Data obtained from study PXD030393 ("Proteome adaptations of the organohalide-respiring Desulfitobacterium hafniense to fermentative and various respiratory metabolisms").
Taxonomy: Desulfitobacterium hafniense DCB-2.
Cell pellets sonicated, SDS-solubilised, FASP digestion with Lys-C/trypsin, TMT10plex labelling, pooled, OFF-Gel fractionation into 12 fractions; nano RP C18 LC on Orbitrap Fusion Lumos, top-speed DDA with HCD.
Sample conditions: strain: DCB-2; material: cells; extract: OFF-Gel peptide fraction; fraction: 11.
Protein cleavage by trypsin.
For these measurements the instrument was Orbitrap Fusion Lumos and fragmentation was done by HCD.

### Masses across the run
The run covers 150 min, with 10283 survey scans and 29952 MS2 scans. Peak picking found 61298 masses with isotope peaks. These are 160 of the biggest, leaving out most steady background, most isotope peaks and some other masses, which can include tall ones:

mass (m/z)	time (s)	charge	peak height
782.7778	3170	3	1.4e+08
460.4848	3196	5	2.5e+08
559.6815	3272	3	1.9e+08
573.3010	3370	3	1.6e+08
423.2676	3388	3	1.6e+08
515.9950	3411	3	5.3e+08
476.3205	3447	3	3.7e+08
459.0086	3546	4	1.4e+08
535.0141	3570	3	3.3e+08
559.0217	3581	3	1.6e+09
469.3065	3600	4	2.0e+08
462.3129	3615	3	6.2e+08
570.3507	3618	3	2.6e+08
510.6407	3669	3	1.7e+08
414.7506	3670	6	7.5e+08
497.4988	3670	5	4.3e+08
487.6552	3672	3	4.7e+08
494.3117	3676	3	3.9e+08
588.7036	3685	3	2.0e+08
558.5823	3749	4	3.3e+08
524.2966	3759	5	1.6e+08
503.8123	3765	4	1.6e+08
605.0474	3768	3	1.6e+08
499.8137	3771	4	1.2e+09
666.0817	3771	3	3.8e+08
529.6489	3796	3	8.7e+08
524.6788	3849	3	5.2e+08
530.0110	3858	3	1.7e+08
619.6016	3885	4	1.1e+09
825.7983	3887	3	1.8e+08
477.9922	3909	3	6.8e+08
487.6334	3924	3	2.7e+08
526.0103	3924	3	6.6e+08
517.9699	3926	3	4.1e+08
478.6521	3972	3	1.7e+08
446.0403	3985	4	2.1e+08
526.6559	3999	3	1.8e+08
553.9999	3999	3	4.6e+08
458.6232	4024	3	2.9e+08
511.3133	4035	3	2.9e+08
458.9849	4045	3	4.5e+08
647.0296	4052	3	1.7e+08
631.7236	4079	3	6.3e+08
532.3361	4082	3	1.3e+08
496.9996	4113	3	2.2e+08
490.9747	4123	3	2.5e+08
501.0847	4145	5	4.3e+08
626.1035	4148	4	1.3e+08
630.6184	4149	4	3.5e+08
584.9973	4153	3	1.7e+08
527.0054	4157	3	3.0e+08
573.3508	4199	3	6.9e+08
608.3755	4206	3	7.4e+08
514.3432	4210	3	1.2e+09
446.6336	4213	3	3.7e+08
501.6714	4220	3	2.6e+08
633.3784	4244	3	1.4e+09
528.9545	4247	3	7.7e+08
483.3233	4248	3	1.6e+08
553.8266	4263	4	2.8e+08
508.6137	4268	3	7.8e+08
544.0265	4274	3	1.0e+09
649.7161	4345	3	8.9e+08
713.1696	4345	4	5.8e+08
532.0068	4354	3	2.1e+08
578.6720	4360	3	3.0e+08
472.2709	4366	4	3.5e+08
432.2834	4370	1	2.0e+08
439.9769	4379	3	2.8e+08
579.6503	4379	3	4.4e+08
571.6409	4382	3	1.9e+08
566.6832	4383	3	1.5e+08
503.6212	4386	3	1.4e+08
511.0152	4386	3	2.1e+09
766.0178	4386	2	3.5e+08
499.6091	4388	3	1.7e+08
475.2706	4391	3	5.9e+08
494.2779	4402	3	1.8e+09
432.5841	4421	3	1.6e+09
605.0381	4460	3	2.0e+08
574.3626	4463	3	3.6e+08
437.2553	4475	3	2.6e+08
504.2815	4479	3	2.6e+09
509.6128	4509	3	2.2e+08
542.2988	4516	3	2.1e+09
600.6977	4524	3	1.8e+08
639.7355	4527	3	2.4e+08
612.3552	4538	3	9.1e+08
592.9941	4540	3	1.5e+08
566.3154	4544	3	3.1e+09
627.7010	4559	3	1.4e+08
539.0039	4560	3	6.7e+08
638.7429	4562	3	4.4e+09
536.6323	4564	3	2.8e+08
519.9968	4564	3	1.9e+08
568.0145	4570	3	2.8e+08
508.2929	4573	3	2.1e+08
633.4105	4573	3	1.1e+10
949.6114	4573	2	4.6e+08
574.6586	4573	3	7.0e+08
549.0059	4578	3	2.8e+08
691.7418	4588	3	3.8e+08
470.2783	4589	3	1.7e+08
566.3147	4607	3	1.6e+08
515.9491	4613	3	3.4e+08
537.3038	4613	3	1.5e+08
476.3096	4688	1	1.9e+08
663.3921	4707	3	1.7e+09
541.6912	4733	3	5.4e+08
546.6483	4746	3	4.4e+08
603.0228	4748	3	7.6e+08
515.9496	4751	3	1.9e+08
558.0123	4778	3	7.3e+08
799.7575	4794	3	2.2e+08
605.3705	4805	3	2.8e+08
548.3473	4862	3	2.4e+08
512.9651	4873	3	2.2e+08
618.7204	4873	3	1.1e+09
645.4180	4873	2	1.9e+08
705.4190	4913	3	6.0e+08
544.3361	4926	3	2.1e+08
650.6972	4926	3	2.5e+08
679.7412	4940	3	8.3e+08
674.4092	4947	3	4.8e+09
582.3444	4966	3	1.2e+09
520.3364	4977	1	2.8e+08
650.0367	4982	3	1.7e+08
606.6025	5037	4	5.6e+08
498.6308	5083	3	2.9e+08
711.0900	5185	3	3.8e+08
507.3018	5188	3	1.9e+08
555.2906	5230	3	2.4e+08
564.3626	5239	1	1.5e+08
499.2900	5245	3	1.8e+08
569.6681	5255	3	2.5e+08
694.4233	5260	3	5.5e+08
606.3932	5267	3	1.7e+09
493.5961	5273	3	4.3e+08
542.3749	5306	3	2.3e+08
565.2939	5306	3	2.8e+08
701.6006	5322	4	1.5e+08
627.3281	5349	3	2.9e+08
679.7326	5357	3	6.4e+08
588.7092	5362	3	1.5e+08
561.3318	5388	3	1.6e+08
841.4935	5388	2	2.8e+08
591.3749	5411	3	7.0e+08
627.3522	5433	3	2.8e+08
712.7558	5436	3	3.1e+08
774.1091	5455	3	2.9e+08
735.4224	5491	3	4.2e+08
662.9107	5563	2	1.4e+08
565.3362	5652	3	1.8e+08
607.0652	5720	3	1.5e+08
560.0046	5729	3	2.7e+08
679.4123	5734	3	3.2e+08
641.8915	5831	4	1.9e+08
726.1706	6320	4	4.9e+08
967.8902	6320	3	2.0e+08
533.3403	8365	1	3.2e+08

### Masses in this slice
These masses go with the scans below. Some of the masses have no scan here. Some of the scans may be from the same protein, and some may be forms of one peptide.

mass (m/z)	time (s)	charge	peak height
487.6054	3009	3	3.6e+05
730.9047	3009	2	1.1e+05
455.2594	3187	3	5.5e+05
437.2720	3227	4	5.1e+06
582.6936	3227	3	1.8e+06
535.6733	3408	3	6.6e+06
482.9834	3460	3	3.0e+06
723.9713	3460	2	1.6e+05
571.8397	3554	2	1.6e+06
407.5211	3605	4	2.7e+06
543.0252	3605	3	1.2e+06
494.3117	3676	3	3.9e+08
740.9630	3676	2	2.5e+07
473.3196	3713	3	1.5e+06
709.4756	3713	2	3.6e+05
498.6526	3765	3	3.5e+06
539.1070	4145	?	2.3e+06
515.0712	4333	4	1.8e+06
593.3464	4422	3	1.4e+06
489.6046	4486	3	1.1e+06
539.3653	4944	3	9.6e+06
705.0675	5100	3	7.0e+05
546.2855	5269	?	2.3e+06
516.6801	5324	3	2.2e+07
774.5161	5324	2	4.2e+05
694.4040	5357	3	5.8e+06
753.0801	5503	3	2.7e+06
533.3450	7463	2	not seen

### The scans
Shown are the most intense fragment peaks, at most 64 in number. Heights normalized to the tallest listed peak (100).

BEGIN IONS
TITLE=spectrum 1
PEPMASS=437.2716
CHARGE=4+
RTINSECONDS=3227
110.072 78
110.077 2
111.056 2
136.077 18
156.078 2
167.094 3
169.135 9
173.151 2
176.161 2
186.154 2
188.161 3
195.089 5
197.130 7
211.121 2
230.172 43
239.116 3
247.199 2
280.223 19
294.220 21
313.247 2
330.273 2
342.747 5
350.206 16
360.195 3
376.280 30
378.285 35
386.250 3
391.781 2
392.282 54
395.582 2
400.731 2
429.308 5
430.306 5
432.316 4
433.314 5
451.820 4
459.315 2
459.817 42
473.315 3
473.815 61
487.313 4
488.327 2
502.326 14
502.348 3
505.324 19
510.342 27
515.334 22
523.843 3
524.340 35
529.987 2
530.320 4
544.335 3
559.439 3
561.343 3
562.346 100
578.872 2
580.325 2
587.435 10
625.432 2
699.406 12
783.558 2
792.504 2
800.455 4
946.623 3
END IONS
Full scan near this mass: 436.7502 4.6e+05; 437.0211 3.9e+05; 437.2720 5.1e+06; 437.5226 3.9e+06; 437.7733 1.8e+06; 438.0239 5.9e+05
Peptide matches: {"[TMT6plex]-K[TMT6plex]PVYTHGEK[TMT6plex]": 0.99}
Ions assigned: immonium H at 110.072, immonium Y at 136.077, internal HG-CO at 167.094, internal PV-CO at 169.135, internal HG at 195.089, internal PV at 197.130, internal TH-CO at 211.121, intact tag at 230.172, internal TH at 239.116, b1 2+ at 294.220, b2 2+ at 342.747, y4 2+ at 350.206, internal PVY at 360.195, y1 at 376.280, b3 2+ at 392.282, b6 3+ at 395.582, y5 2+ at 400.731, b4 2+ at 473.815, y2-H2O at 487.313, y2 at 505.324, b5-H2O 2+ at 515.334, b5 2+ at 524.340, y3-H2O at 544.335, a1 at 559.439, y3 at 562.346, y8 2+ at 580.325, b1 at 587.435, y4 at 699.406, b3 at 783.558, y5 at 800.455, b4 at 946.623

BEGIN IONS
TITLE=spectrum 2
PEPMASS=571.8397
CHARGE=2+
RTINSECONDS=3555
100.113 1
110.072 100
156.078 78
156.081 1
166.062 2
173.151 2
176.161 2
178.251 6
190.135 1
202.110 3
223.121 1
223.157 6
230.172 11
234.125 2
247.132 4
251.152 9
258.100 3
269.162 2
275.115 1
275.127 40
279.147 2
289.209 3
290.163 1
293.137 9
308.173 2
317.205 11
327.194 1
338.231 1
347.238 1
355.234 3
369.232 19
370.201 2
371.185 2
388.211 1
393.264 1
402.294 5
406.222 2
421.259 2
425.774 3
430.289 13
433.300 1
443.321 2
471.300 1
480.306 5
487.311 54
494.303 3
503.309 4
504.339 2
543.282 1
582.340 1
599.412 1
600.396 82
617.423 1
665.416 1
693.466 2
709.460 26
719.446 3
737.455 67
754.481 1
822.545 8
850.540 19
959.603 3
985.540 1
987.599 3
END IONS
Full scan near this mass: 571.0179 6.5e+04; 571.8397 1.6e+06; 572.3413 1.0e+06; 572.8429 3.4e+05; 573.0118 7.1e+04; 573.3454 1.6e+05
Peptide matches: {"[TMT6plex]-SIGIHLHH": 0.99}
Ions assigned: immonium H at 110.072, y1 at 156.078, internal IH-CO at 223.157, intact tag at 230.172, internal IH at 251.152, y2-H2O at 275.127, a1 at 289.209, y2 at 293.137, internal GIH at 308.173, b1 at 317.205, b5 2+ at 369.232, y3-H2O at 388.211, a2 at 402.294, y3 at 406.222, internal IGIH at 421.259, b6 2+ at 425.774, b2 at 430.289, b3 at 487.311, b7 2+ at 494.303, y4 at 543.282, b4 at 600.396, a5 at 709.460, b5-H2O at 719.446, b5 at 737.455, a6 at 822.545, b6 at 850.540, a7 at 959.603, b7 at 987.599

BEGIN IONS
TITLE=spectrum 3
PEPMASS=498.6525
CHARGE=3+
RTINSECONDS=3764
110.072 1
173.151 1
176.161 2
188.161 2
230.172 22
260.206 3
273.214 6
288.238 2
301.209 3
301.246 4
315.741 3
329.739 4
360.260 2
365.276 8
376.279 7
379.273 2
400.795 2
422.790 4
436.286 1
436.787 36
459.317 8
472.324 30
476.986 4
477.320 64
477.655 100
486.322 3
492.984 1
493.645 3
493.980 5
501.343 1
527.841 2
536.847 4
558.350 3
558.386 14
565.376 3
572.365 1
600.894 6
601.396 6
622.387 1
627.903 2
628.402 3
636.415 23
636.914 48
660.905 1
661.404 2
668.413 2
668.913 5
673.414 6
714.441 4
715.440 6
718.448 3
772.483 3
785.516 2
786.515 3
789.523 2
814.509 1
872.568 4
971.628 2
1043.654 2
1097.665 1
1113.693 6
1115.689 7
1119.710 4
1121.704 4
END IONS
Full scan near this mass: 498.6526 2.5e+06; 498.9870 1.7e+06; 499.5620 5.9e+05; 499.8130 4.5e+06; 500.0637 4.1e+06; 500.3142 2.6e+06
Peptide matches: {"[TMT6plex]-AK[TMT6plex]VDVM[Oxidation]K[TMT6plex]": 0.98}
Ions assigned: intact tag at 230.172, a1 at 273.214, b1 at 301.209, b2 2+ at 329.739, y1 at 376.279, b3 2+ at 379.273, b4 2+ at 436.787, y2-CH4SO at 459.317, b5-H2O 2+ at 477.320, b5 2+ at 486.322, y3-CH4SO at 558.386, internal K[TMT6plex]VD at 572.365, y3 at 622.387, y4-CH4SO at 673.414, y5-CH4SO at 772.483, b4 at 872.568, b5 at 971.628

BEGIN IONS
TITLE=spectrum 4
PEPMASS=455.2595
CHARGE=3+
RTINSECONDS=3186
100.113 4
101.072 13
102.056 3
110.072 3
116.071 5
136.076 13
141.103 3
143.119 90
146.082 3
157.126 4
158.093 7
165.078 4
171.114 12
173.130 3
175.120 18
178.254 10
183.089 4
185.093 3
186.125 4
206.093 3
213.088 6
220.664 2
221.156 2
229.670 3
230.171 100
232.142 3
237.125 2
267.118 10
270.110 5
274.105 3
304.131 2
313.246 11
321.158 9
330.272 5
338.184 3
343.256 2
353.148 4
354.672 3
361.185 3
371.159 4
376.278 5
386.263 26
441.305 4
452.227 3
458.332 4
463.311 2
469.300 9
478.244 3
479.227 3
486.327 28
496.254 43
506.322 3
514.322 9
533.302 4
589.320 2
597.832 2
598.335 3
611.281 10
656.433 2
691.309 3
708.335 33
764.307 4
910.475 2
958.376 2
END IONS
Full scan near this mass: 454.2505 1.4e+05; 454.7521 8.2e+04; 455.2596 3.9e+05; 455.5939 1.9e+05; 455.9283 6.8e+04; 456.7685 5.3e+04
Peptide matches: {"GIQK[TMT6plex]PDGTYR": 0.99}
Ions assigned: immonium Q at 101.072, immonium Y at 136.076, a2 at 143.119, y1-NH3 at 158.093, b2 at 171.114, y1 at 175.120, internal PD-CO at 185.093, internal PD at 213.088, intact tag at 230.171, internal PDG at 270.110, internal DGT at 274.105, y2-NH3 at 321.158, y2 at 338.184, y6 2+ at 354.672, internal PDGT at 371.159, internal QK[TMT6plex]-CO at 458.332, y4-H2O at 478.244, y4-NH3 at 479.227, internal QK[TMT6plex] at 486.327, y4 at 496.254, y7 2+ at 533.302, y5 at 611.281, b4 at 656.433, y6-NH3 at 691.309, y6 at 708.335

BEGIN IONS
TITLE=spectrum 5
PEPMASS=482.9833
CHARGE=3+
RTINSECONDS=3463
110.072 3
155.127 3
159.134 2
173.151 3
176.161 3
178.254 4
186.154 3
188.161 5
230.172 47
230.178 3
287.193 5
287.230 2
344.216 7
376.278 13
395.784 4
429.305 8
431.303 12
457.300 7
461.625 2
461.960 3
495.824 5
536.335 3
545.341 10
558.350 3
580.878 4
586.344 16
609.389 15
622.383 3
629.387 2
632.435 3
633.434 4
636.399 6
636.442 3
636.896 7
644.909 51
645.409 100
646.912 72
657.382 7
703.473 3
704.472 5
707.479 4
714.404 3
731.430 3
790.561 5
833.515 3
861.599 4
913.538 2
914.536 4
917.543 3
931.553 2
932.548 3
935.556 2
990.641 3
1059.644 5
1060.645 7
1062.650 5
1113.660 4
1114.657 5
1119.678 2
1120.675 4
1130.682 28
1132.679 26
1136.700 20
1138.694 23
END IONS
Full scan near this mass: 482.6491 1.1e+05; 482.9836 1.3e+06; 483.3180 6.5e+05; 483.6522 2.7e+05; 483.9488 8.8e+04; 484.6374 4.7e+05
Peptide matches: {"[TMT6plex]-GGIEAGK[TMT6plex]K[TMT6plex]": 0.99}
Ions assigned: intact tag at 230.172, b1 at 287.193, b2 at 344.216, y1 at 376.278, y3 2+ at 395.784, a3 at 429.305, y4 2+ at 431.303, b3 at 457.300, y5 2+ at 495.824, b7 2+ at 536.335, a4 at 558.350, y7 2+ at 580.878, b4 at 586.344, a5 at 629.387, b5 at 657.382, b6 at 714.404, y3 at 790.561, y4 at 861.599, y5 at 990.641

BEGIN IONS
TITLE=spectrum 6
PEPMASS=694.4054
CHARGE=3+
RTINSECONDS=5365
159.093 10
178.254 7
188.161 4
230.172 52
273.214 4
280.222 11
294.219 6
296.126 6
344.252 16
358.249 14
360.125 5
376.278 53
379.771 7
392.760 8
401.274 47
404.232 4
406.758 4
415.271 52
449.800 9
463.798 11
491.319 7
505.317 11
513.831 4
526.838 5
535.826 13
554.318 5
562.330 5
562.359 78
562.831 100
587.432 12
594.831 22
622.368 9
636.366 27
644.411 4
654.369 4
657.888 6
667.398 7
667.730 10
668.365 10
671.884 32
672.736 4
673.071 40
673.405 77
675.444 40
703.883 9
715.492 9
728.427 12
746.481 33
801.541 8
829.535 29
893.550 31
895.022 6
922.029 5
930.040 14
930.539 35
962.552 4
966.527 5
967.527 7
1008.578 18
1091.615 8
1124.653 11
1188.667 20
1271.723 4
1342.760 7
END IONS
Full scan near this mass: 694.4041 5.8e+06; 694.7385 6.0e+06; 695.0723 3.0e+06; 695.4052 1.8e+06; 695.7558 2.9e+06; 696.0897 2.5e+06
Peptide matches: {"[TMT6plex]-K[TMT6plex]QNPM[Oxidation]DFALWK[TMT6plex]": 0.99}
Ions assigned: immonium W at 159.093, intact tag at 230.172, b1 2+ at 294.219, b2 2+ at 358.249, internal PM[Oxidation]D at 360.125, y1 at 376.278, b3-NH3 2+ at 406.758, b3 2+ at 415.271, b4 2+ at 463.798, y2 at 562.359, b1 at 587.432, b6 2+ at 594.831, b7 2+ at 668.365, parent-CH4SO 3+ at 673.071, parent-CH4SO 3+ isotope at 673.405, y3 at 675.444, b8 2+ at 703.883, b2 at 715.492, y4 at 746.481, a3 at 801.541, b3 at 829.535, y5 at 893.550, y6 at 1008.578, y7-CH4SO at 1091.615, b6-CH4SO at 1124.653, y8-CH4SO at 1188.667, b7-CH4SO at 1271.723, b8-CH4SO at 1342.760

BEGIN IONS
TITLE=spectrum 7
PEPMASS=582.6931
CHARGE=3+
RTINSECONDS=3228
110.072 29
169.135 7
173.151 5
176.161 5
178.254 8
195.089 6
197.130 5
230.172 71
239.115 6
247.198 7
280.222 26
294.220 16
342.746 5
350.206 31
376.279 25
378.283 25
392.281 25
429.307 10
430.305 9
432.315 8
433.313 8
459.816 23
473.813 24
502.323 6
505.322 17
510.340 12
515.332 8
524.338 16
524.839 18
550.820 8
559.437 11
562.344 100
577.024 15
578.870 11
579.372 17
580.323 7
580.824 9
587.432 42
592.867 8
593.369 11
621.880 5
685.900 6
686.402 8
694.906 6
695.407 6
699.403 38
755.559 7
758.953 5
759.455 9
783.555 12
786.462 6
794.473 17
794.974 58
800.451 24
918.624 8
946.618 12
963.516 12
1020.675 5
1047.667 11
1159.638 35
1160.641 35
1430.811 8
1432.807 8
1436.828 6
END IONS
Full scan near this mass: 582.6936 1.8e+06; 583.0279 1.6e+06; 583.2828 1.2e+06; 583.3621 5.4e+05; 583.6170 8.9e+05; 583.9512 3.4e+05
Same neutral mass as scan 1, in a different charge state and at about the same time. Shared peaks include that scan's b5 2+, y1, y2, y3, y4, y4 2+, y5 and y8 2+.
Peptide matches: {"[TMT6plex]-K[TMT6plex]PVYTHGEK[TMT6plex]": 0.99}
Ions assigned: immonium H at 110.072, internal PV-CO at 169.135, internal HG at 195.089, internal PV at 197.130, intact tag at 230.172, internal TH at 239.115, b1 2+ at 294.220, b2 2+ at 342.746, y4 2+ at 350.206, y1 at 376.279, b3 2+ at 392.281, b4 2+ at 473.813, y2 at 505.322, b5-H2O 2+ at 515.332, b5 2+ at 524.338, b5 2+ isotope at 524.839, a1 at 559.437, y3 at 562.344, y8 2+ at 580.323, y8 2+ isotope at 580.824, b1 at 587.432, b6 2+ at 592.867, b6 2+ isotope at 593.369, b8 2+ at 685.900, b8 2+ isotope at 686.402, y4 at 699.403, a3 at 755.559, b3 at 783.555, y5 at 800.451, a4 at 918.624, b4 at 946.618, y6 at 963.516, b5 at 1047.667, y8 at 1159.638, y8 isotope at 1160.641

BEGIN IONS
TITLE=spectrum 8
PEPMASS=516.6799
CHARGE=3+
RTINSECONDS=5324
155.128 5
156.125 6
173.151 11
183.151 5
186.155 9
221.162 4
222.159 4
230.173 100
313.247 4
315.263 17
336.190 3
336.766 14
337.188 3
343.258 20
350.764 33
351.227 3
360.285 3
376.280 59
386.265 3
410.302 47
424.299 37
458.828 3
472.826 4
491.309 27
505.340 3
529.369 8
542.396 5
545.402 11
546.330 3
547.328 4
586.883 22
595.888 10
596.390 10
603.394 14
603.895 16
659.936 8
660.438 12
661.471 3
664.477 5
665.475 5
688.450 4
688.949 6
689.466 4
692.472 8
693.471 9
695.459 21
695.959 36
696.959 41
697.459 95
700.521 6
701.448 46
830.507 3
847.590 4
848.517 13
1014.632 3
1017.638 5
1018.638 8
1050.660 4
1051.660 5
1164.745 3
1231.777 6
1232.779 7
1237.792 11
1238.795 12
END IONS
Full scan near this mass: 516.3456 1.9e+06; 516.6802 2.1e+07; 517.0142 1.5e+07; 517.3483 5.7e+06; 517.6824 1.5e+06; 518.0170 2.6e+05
Peptide matches: {"[TMT6plex]-IK[TMT6plex]FPIDK[TMT6plex]": 0.98}
Ions assigned: intact tag at 230.173, a1 at 315.263, b1 at 343.258, b2 2+ at 350.764, y4 2+ at 351.227, y1 at 376.280, b3 2+ at 424.299, b4 2+ at 472.826, y2 at 491.309, b5 2+ at 529.369, b6 2+ at 586.883, y6 2+ at 603.394, y6 2+ isotope at 603.895, b2 at 700.521, y4 at 701.448, y5-H2O at 830.507, b3 at 847.590, y5 at 848.517

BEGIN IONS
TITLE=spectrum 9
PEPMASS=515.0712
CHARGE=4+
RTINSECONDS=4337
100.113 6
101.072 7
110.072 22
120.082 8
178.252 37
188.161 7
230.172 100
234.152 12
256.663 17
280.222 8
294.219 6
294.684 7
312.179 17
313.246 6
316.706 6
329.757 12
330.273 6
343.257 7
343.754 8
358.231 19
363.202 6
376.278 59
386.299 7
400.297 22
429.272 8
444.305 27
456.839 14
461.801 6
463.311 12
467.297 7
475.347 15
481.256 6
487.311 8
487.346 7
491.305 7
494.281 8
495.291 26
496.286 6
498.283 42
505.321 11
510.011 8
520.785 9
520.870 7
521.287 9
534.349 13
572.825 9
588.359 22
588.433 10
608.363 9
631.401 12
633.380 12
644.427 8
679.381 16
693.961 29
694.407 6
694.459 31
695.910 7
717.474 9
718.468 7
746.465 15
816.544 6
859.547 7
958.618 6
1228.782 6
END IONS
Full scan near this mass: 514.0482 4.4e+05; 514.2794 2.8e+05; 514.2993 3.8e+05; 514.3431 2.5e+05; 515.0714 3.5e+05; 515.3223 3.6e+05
Peptide matches: {"[TMT6plex]-QHQFNK[TMT6plex]VELVK[TMT6plex]": 0.99}
Ions assigned: immonium Q at 101.072, immonium H at 110.072, immonium F at 120.082, intact tag at 230.172, b3 2+ at 312.179, b1 at 358.231, y1 at 376.278, a2 at 467.297, y2 at 475.347, b2 at 495.291, y3 at 588.433, y7 2+ at 644.427, y4 at 717.474, y5 at 816.544

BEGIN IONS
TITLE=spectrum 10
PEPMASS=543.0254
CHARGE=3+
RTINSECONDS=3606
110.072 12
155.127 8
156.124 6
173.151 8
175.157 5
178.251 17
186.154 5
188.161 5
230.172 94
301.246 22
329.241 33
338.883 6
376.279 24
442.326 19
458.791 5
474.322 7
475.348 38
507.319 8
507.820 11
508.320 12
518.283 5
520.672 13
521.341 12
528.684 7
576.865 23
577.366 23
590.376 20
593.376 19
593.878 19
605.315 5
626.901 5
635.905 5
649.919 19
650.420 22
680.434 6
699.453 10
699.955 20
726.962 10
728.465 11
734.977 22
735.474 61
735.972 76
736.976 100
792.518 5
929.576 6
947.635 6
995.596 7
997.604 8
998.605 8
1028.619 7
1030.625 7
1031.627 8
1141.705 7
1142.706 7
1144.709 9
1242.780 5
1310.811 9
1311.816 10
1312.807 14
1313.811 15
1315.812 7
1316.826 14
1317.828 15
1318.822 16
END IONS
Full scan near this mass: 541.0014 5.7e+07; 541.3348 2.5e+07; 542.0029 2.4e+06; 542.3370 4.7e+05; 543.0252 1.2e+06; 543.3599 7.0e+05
Peptide matches: {"[TMT6plex]-VITHK[TMT6plex]DVK[TMT6plex]": 0.99}
Ions assigned: immonium H at 110.072, intact tag at 230.172, a1 at 301.246, b1 at 329.241, y1 at 376.279, b2 at 442.326, y4 2+ at 474.322, y2 at 475.348, b6 2+ at 576.865, b6 2+ isotope at 577.366, y3 at 590.376, y6 2+ at 593.376, y6 2+ isotope at 593.878, y7 2+ at 649.919, y7 2+ isotope at 650.420, b4 at 680.434, y4 at 947.635

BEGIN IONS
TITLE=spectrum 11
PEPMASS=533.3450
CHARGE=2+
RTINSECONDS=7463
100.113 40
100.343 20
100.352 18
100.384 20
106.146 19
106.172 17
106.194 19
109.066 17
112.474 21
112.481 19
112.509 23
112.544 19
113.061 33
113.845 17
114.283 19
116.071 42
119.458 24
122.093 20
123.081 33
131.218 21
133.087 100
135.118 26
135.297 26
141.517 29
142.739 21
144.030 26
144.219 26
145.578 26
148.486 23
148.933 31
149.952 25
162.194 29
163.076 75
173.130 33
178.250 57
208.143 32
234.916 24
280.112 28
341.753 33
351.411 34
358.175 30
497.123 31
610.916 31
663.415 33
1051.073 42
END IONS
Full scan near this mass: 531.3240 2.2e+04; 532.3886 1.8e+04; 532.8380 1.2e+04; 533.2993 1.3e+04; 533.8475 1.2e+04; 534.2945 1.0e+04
Peptide matches: none found

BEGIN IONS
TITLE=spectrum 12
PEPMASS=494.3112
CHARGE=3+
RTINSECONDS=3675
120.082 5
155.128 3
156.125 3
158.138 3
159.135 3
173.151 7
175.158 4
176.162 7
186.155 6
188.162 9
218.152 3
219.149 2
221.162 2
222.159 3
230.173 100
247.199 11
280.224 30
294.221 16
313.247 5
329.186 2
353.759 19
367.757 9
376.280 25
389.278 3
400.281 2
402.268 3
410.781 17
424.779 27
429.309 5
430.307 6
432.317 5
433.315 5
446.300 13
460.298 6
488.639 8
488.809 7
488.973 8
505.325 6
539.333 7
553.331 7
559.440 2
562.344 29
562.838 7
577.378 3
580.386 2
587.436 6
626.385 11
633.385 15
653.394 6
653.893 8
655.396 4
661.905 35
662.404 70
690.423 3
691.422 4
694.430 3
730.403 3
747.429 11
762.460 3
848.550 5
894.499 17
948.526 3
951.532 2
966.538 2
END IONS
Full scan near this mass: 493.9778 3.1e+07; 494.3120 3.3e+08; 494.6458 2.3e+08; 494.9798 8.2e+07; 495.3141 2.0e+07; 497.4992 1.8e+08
Peptide matches: {"[TMT6plex]-K[TMT6plex]FNAGEK[TMT6plex]": 0.99}
Ions assigned: immonium F at 120.082, intact tag at 230.173, b1 2+ at 294.221, b2 2+ at 367.757, y1 at 376.280, b3 2+ at 424.779, b4 2+ at 460.298, parent-NH3 3+ at 488.639, b5 2+ at 488.809, parent-NH3 3+ isotope at 488.973, y2 at 505.325, b6 2+ at 553.331, a1 at 559.440, y3 at 562.344, b1 at 587.436, y4 at 633.385, y5-NH3 at 730.403, y5 at 747.429, b3 at 848.550, y6 at 894.499

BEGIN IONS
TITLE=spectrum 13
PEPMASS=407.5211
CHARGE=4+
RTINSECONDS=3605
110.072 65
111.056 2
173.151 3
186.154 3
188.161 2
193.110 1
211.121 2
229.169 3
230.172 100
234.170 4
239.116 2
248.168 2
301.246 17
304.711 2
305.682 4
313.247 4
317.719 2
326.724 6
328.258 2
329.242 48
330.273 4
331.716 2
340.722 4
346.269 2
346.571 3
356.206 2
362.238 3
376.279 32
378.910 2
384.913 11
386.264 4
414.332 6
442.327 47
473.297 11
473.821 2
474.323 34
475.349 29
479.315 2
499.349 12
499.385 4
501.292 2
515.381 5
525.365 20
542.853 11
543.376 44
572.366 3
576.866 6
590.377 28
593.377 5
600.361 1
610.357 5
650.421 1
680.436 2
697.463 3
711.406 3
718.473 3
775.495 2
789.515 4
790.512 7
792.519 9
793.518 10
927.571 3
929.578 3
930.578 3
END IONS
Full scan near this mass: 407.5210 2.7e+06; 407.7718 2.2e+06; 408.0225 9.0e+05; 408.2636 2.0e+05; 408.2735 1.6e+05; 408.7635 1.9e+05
Same neutral mass as scan 10, in a different charge state and at about the same time. Recurring here: that scan's b2, b4, b6 2+, y1, y2, y3, y4 2+ and y6 2+.
Peptide matches: {"[TMT6plex]-VITHK[TMT6plex]DVK[TMT6plex]": 0.99}
Ions assigned: immonium H at 110.072, internal TH-CO at 211.121, intact tag at 230.172, internal TH at 239.116, a1 at 301.246, b1 at 329.242, b4-H2O 2+ at 331.716, b4 2+ at 340.722, b5 3+ at 346.571, y5 3+ at 362.238, y1 at 376.279, b6 3+ at 384.913, a2 at 414.332, b2 at 442.327, internal K[TMT6plex]D at 473.297, y4 2+ at 474.323, y2 at 475.349, a3 at 515.381, b3-H2O at 525.365, y5 2+ at 542.853, b3 at 543.376, y3-H2O at 572.366, b6 2+ at 576.866, y3 at 590.377, y6 2+ at 593.377, internal HK[TMT6plex]D at 610.357, b4 at 680.436, internal THK[TMT6plex]D at 711.406

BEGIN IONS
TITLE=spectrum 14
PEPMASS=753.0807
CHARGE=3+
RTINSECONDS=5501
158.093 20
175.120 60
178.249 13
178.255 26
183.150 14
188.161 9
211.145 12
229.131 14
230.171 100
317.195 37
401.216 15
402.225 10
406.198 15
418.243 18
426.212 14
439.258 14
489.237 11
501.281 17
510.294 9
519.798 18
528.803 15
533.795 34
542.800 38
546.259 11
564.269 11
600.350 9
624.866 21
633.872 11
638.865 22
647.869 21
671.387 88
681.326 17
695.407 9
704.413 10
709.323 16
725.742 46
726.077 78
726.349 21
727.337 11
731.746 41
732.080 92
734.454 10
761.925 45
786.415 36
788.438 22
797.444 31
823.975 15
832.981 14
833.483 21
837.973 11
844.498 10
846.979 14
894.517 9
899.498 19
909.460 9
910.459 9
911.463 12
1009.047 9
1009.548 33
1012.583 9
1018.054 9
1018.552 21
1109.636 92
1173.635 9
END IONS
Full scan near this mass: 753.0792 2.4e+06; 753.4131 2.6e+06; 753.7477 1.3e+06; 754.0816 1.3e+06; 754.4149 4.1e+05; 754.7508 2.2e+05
Peptide matches: no reliable match

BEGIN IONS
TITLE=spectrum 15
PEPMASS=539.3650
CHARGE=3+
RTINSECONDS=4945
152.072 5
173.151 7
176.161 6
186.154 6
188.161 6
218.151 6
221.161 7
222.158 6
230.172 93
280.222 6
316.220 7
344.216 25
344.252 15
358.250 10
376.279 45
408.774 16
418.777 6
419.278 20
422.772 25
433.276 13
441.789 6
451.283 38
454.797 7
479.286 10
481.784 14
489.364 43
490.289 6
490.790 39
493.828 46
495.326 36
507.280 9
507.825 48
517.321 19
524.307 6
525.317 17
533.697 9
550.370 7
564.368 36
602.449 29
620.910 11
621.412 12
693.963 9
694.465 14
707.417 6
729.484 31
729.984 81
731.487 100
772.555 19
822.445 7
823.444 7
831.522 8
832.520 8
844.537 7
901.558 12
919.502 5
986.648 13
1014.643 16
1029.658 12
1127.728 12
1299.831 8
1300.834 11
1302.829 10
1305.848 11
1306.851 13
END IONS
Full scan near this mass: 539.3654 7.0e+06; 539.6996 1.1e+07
Peptide matches: {"[TMT6plex]-K[TMT6plex]GAEGLLLK[TMT6plex]": 0.99}
Ions assigned: intact tag at 230.172, b3 2+ at 358.250, y1 at 376.279, b4 2+ at 422.772, b5 2+ at 451.283, y2 at 489.364, b6 2+ at 507.825, b7 2+ at 564.368, y3 at 602.449, b8 2+ at 620.910, b8 2+ isotope at 621.412, y5 at 772.555, b4 at 844.537, b5 at 901.558, a6 at 986.648, b6 at 1014.643, y8 at 1029.658, b7 at 1127.728

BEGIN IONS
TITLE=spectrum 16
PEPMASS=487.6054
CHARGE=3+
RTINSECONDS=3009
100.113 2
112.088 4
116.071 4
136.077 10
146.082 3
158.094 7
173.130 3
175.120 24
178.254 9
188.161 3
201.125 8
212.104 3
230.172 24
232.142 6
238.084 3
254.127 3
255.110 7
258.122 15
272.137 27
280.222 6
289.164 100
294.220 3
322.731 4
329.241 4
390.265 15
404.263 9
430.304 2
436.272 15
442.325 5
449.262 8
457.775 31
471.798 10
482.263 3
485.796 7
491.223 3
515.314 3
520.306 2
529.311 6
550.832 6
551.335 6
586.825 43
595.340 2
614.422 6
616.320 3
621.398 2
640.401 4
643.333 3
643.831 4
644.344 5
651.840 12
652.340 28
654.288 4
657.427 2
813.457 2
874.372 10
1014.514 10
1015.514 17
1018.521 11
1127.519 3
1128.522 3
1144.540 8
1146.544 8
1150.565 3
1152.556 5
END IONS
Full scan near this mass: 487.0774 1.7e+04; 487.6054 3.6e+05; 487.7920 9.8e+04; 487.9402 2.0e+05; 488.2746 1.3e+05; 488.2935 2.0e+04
Peptide matches: {"[TMT6plex]-K[TMT6plex]GYYSDNR": 0.99}
Ions assigned: immonium R-NH3 at 112.088, immonium Y at 136.077, y1-NH3 at 158.094, y1 at 175.120, intact tag at 230.172, y2-NH3 at 272.137, y2 at 289.164, b1 2+ at 294.220, b2 2+ at 322.731, b3 2+ at 404.263, b4 2+ at 485.796, y4 at 491.223, b5-H2O 2+ at 520.306, b5 2+ at 529.311, b6 2+ at 586.825, y5 at 654.288, y7 at 874.372

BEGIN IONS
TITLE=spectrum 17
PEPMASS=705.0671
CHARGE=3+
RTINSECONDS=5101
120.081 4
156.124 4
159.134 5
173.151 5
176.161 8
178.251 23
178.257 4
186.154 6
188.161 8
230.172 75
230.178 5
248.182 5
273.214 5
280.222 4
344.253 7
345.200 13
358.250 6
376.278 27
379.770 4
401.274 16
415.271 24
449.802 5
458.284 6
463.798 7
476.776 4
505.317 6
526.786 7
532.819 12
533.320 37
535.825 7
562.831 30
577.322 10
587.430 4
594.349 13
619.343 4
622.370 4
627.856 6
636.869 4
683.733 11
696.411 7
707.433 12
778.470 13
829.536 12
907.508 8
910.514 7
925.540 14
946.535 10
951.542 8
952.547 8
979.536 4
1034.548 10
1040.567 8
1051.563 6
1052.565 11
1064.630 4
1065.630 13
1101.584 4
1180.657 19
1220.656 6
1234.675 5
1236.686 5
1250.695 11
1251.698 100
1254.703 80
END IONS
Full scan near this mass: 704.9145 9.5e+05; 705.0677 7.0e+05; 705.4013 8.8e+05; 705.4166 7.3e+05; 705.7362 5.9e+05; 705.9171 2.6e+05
Relative to scan 6, this peptide measures about 31.99 Da heavier. Recurring here: that scan's b1, b2 2+, b3, b3 2+, b4 2+ and y1. Shifted by that mass: scan 6's y2 to 594.349, y3 to 707.433, y4 to 778.470, y5 to 925.540, y6 to 1040.567.
Peptide matches: {"[TMT6plex]-K[TMT6plex]QNPM[Oxidation]DFALW[Dioxidation]K[TMT6plex]": 0.90}
Ions assigned: immonium F at 120.081, intact tag at 230.172, b2 2+ at 358.250, y1 at 376.278, b3 2+ at 415.271, b4 2+ at 463.798, y2-NH3 at 577.322, b1 at 587.430, y2 at 594.349, parent-CH4SO 3+ at 683.733, y3 at 707.433, y4 at 778.470, b3 at 829.536, y5 at 925.540, y6 at 1040.567, y8-CH4SO at 1220.656

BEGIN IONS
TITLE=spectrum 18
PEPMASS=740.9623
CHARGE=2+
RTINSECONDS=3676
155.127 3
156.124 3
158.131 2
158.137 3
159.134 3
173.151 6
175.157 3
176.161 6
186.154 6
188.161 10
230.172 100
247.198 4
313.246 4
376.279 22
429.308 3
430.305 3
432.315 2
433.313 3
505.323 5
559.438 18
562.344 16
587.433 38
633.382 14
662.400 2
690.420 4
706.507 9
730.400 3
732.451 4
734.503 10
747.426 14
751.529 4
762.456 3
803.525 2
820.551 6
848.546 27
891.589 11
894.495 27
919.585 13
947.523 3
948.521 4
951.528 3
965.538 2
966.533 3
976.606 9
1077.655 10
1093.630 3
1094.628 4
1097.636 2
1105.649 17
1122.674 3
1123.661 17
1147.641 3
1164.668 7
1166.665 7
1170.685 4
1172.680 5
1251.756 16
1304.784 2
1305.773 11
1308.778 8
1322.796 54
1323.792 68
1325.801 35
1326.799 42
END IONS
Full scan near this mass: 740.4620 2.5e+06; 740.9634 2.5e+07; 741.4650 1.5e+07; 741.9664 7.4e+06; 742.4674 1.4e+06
The same neutral mass as scan 12, at another charge and at about the same time. The peaks in common include scan 12's b1, b3, y1, y2, y3, y4, y5 and y6.
Peptide matches: {"[TMT6plex]-K[TMT6plex]FNAGEK[TMT6plex]": 0.99}
Ions assigned: intact tag at 230.172, y1 at 376.279, y2 at 505.323, a1 at 559.438, y3 at 562.344, b1 at 587.433, y4 at 633.382, a2 at 706.507, y5-NH3 at 730.400, parent-NH3 2+ at 732.451, b2 at 734.503, y5 at 747.426, a3 at 820.551, b3 at 848.546, a4 at 891.589, y6 at 894.495, b4 at 919.585, b5 at 976.606, a6 at 1077.655, b6 at 1105.649

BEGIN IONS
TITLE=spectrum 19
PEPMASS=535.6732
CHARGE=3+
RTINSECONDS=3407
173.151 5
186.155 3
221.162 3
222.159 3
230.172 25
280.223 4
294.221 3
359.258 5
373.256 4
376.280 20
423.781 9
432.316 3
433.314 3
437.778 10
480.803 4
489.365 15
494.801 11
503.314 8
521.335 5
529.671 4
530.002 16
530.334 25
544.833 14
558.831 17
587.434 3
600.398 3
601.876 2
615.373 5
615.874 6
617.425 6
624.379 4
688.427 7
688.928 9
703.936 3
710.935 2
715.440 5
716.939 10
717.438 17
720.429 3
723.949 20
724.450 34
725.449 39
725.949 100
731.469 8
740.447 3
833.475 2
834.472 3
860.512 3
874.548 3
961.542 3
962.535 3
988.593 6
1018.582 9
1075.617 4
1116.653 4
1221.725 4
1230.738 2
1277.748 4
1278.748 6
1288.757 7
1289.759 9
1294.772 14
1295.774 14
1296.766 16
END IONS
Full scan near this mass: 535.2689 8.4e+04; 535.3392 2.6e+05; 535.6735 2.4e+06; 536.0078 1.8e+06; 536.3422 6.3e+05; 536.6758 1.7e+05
Peptide matches: {"[TMT6plex]-K[TMT6plex]GTENQLK[TMT6plex]": 0.99}
Ions assigned: intact tag at 230.172, b1 2+ at 294.221, b3 2+ at 373.256, y1 at 376.280, b4 2+ at 437.778, y2 at 489.365, b5 2+ at 494.801, parent-H2O 3+ at 529.671, parent-NH3 3+ at 530.002, parent-NH3 3+ isotope at 530.334, b6 2+ at 558.831, b1 at 587.434, y3-NH3 at 600.398, b7 2+ at 615.373, b7 2+ isotope at 615.874, y3 at 617.425, y4 at 731.469, y5 at 860.512, b4 at 874.548, b5 at 988.593, y7 at 1018.582, b6 at 1116.653

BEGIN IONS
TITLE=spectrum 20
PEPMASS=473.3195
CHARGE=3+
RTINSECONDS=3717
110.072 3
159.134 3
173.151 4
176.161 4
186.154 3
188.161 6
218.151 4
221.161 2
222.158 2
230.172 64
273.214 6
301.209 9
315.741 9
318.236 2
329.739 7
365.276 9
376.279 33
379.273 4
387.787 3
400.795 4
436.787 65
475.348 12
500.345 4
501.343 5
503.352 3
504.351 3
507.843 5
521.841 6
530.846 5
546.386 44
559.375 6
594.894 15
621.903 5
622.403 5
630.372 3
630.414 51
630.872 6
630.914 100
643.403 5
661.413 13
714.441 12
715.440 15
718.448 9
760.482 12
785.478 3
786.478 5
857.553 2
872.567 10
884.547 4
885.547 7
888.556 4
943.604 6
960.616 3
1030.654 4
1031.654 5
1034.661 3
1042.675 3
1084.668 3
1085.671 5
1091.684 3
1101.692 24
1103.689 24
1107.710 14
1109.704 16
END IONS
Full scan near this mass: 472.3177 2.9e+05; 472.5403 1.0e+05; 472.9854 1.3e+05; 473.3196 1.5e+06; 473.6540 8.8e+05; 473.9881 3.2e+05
Peptide matches: {"[TMT6plex]-AK[TMT6plex]VDAVK[TMT6plex]": 0.99}
Ions assigned: intact tag at 230.172, a1 at 273.214, b1 at 301.209, b2 2+ at 329.739, y1 at 376.279, b3 2+ at 379.273, b4 2+ at 436.787, y2 at 475.348, b6 2+ at 521.841, y3 at 546.386, y6 2+ at 559.375, y4-H2O at 643.403, y4 at 661.413, y5 at 760.482, b4 at 872.567, b5 at 943.604, b6 at 1042.675

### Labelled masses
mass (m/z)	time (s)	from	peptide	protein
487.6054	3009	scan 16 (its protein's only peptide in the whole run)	[TMT6plex]-K[TMT6plex]GYYSDNR	[Ribosomal protein bS18]-alanine N-acetyltransferase (B8G2D0) (rests on one peptide)
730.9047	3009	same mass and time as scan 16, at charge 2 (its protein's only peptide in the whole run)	[TMT6plex]-K[TMT6plex]GYYSDNR	[Ribosomal protein bS18]-alanine N-acetyltransferase (B8G2D0) (rests on one peptide)
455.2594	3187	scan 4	GIQK[TMT6plex]PDGTYR	Aldehyde oxidase and xanthine dehydrogenase molybdopterin binding (B8G1B6)
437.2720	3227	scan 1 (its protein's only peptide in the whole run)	[TMT6plex]-K[TMT6plex]PVYTHGEK[TMT6plex]	DUF1905 domain-containing protein (B8FTB9) (rests on one peptide)
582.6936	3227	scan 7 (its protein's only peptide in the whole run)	[TMT6plex]-K[TMT6plex]PVYTHGEK[TMT6plex]	DUF1905 domain-containing protein (B8FTB9) (rests on one peptide)
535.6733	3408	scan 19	[TMT6plex]-K[TMT6plex]GTENQLK[TMT6plex]	4Fe-4S ferredoxin (B8G0P8)
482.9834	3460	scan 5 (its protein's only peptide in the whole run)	[TMT6plex]-GGIEAGK[TMT6plex]K[TMT6plex]	O-acetylhomoserine/O-acetylserine sulfhydrylase (B8G0Z0) (rests on one peptide)
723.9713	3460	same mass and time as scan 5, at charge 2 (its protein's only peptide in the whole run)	[TMT6plex]-GGIEAGK[TMT6plex]K[TMT6plex]	O-acetylhomoserine/O-acetylserine sulfhydrylase (B8G0Z0) (rests on one peptide)
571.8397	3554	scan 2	[TMT6plex]-SIGIHLHH	Aldehyde oxidase and xanthine dehydrogenase molybdopterin binding (B8G1B6)
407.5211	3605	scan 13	[TMT6plex]-VITHK[TMT6plex]DVK[TMT6plex]	Aldehyde oxidase and xanthine dehydrogenase molybdopterin binding (B8G1B6)
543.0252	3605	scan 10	[TMT6plex]-VITHK[TMT6plex]DVK[TMT6plex]	Aldehyde oxidase and xanthine dehydrogenase molybdopterin binding (B8G1B6)
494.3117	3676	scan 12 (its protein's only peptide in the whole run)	[TMT6plex]-K[TMT6plex]FNAGEK[TMT6plex]	efp (rests on one peptide)
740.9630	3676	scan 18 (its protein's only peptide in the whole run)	[TMT6plex]-K[TMT6plex]FNAGEK[TMT6plex]	efp (rests on one peptide)
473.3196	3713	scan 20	[TMT6plex]-AK[TMT6plex]VDAVK[TMT6plex]	UBA/THIF-type NAD/FAD binding protein (B8G2A6)
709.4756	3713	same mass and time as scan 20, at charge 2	[TMT6plex]-AK[TMT6plex]VDAVK[TMT6plex]	UBA/THIF-type NAD/FAD binding protein (B8G2A6)
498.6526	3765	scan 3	[TMT6plex]-AK[TMT6plex]VDVM[Oxidation]K[TMT6plex]	UBA/THIF-type NAD/FAD binding protein (B8G2A6)
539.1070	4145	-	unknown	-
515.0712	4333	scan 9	[TMT6plex]-QHQFNK[TMT6plex]VELVK[TMT6plex]	serS
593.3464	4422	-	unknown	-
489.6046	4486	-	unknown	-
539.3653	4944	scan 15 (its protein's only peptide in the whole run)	[TMT6plex]-K[TMT6plex]GAEGLLLK[TMT6plex]	Stage 0 sporulation protein A homolog (B8FY64) (rests on one peptide)
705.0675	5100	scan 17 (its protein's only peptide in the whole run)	[TMT6plex]-K[TMT6plex]QNPM[Oxidation]DFALW[Dioxidation]K[TMT6plex]	cysS (rests on one peptide)
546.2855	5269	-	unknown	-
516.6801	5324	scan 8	[TMT6plex]-IK[TMT6plex]FPIDK[TMT6plex]	4Fe-4S ferredoxin (B8G0P8)
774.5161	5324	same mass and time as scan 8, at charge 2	[TMT6plex]-IK[TMT6plex]FPIDK[TMT6plex]	4Fe-4S ferredoxin (B8G0P8)
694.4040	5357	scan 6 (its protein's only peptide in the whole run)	[TMT6plex]-K[TMT6plex]QNPM[Oxidation]DFALWK[TMT6plex]	cysS (rests on one peptide)
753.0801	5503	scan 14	unknown	-
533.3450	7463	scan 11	unknown	-

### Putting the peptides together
- Scans 2, 4, 10 and 13: 3 peptides of Aldehyde oxidase and xanthine dehydrogenase molybdopterin binding (Dhaf_3146, B8G1B6). These scans cover residues 239-246, 390-397 and 718-727 of its 910 residues.
- Scans 3 and 20: 2 peptides of UBA/THIF-type NAD/FAD binding protein (Dhaf_1368, B8G2A6). These scans cover residues 76-82 and 92-98 of its 255 residues.
- Scans 8 and 19: 2 peptides of 4Fe-4S ferredoxin (Dhaf_0249, B8G0P8). These scans cover residues 219-226 and 257-263 of its 537 residues.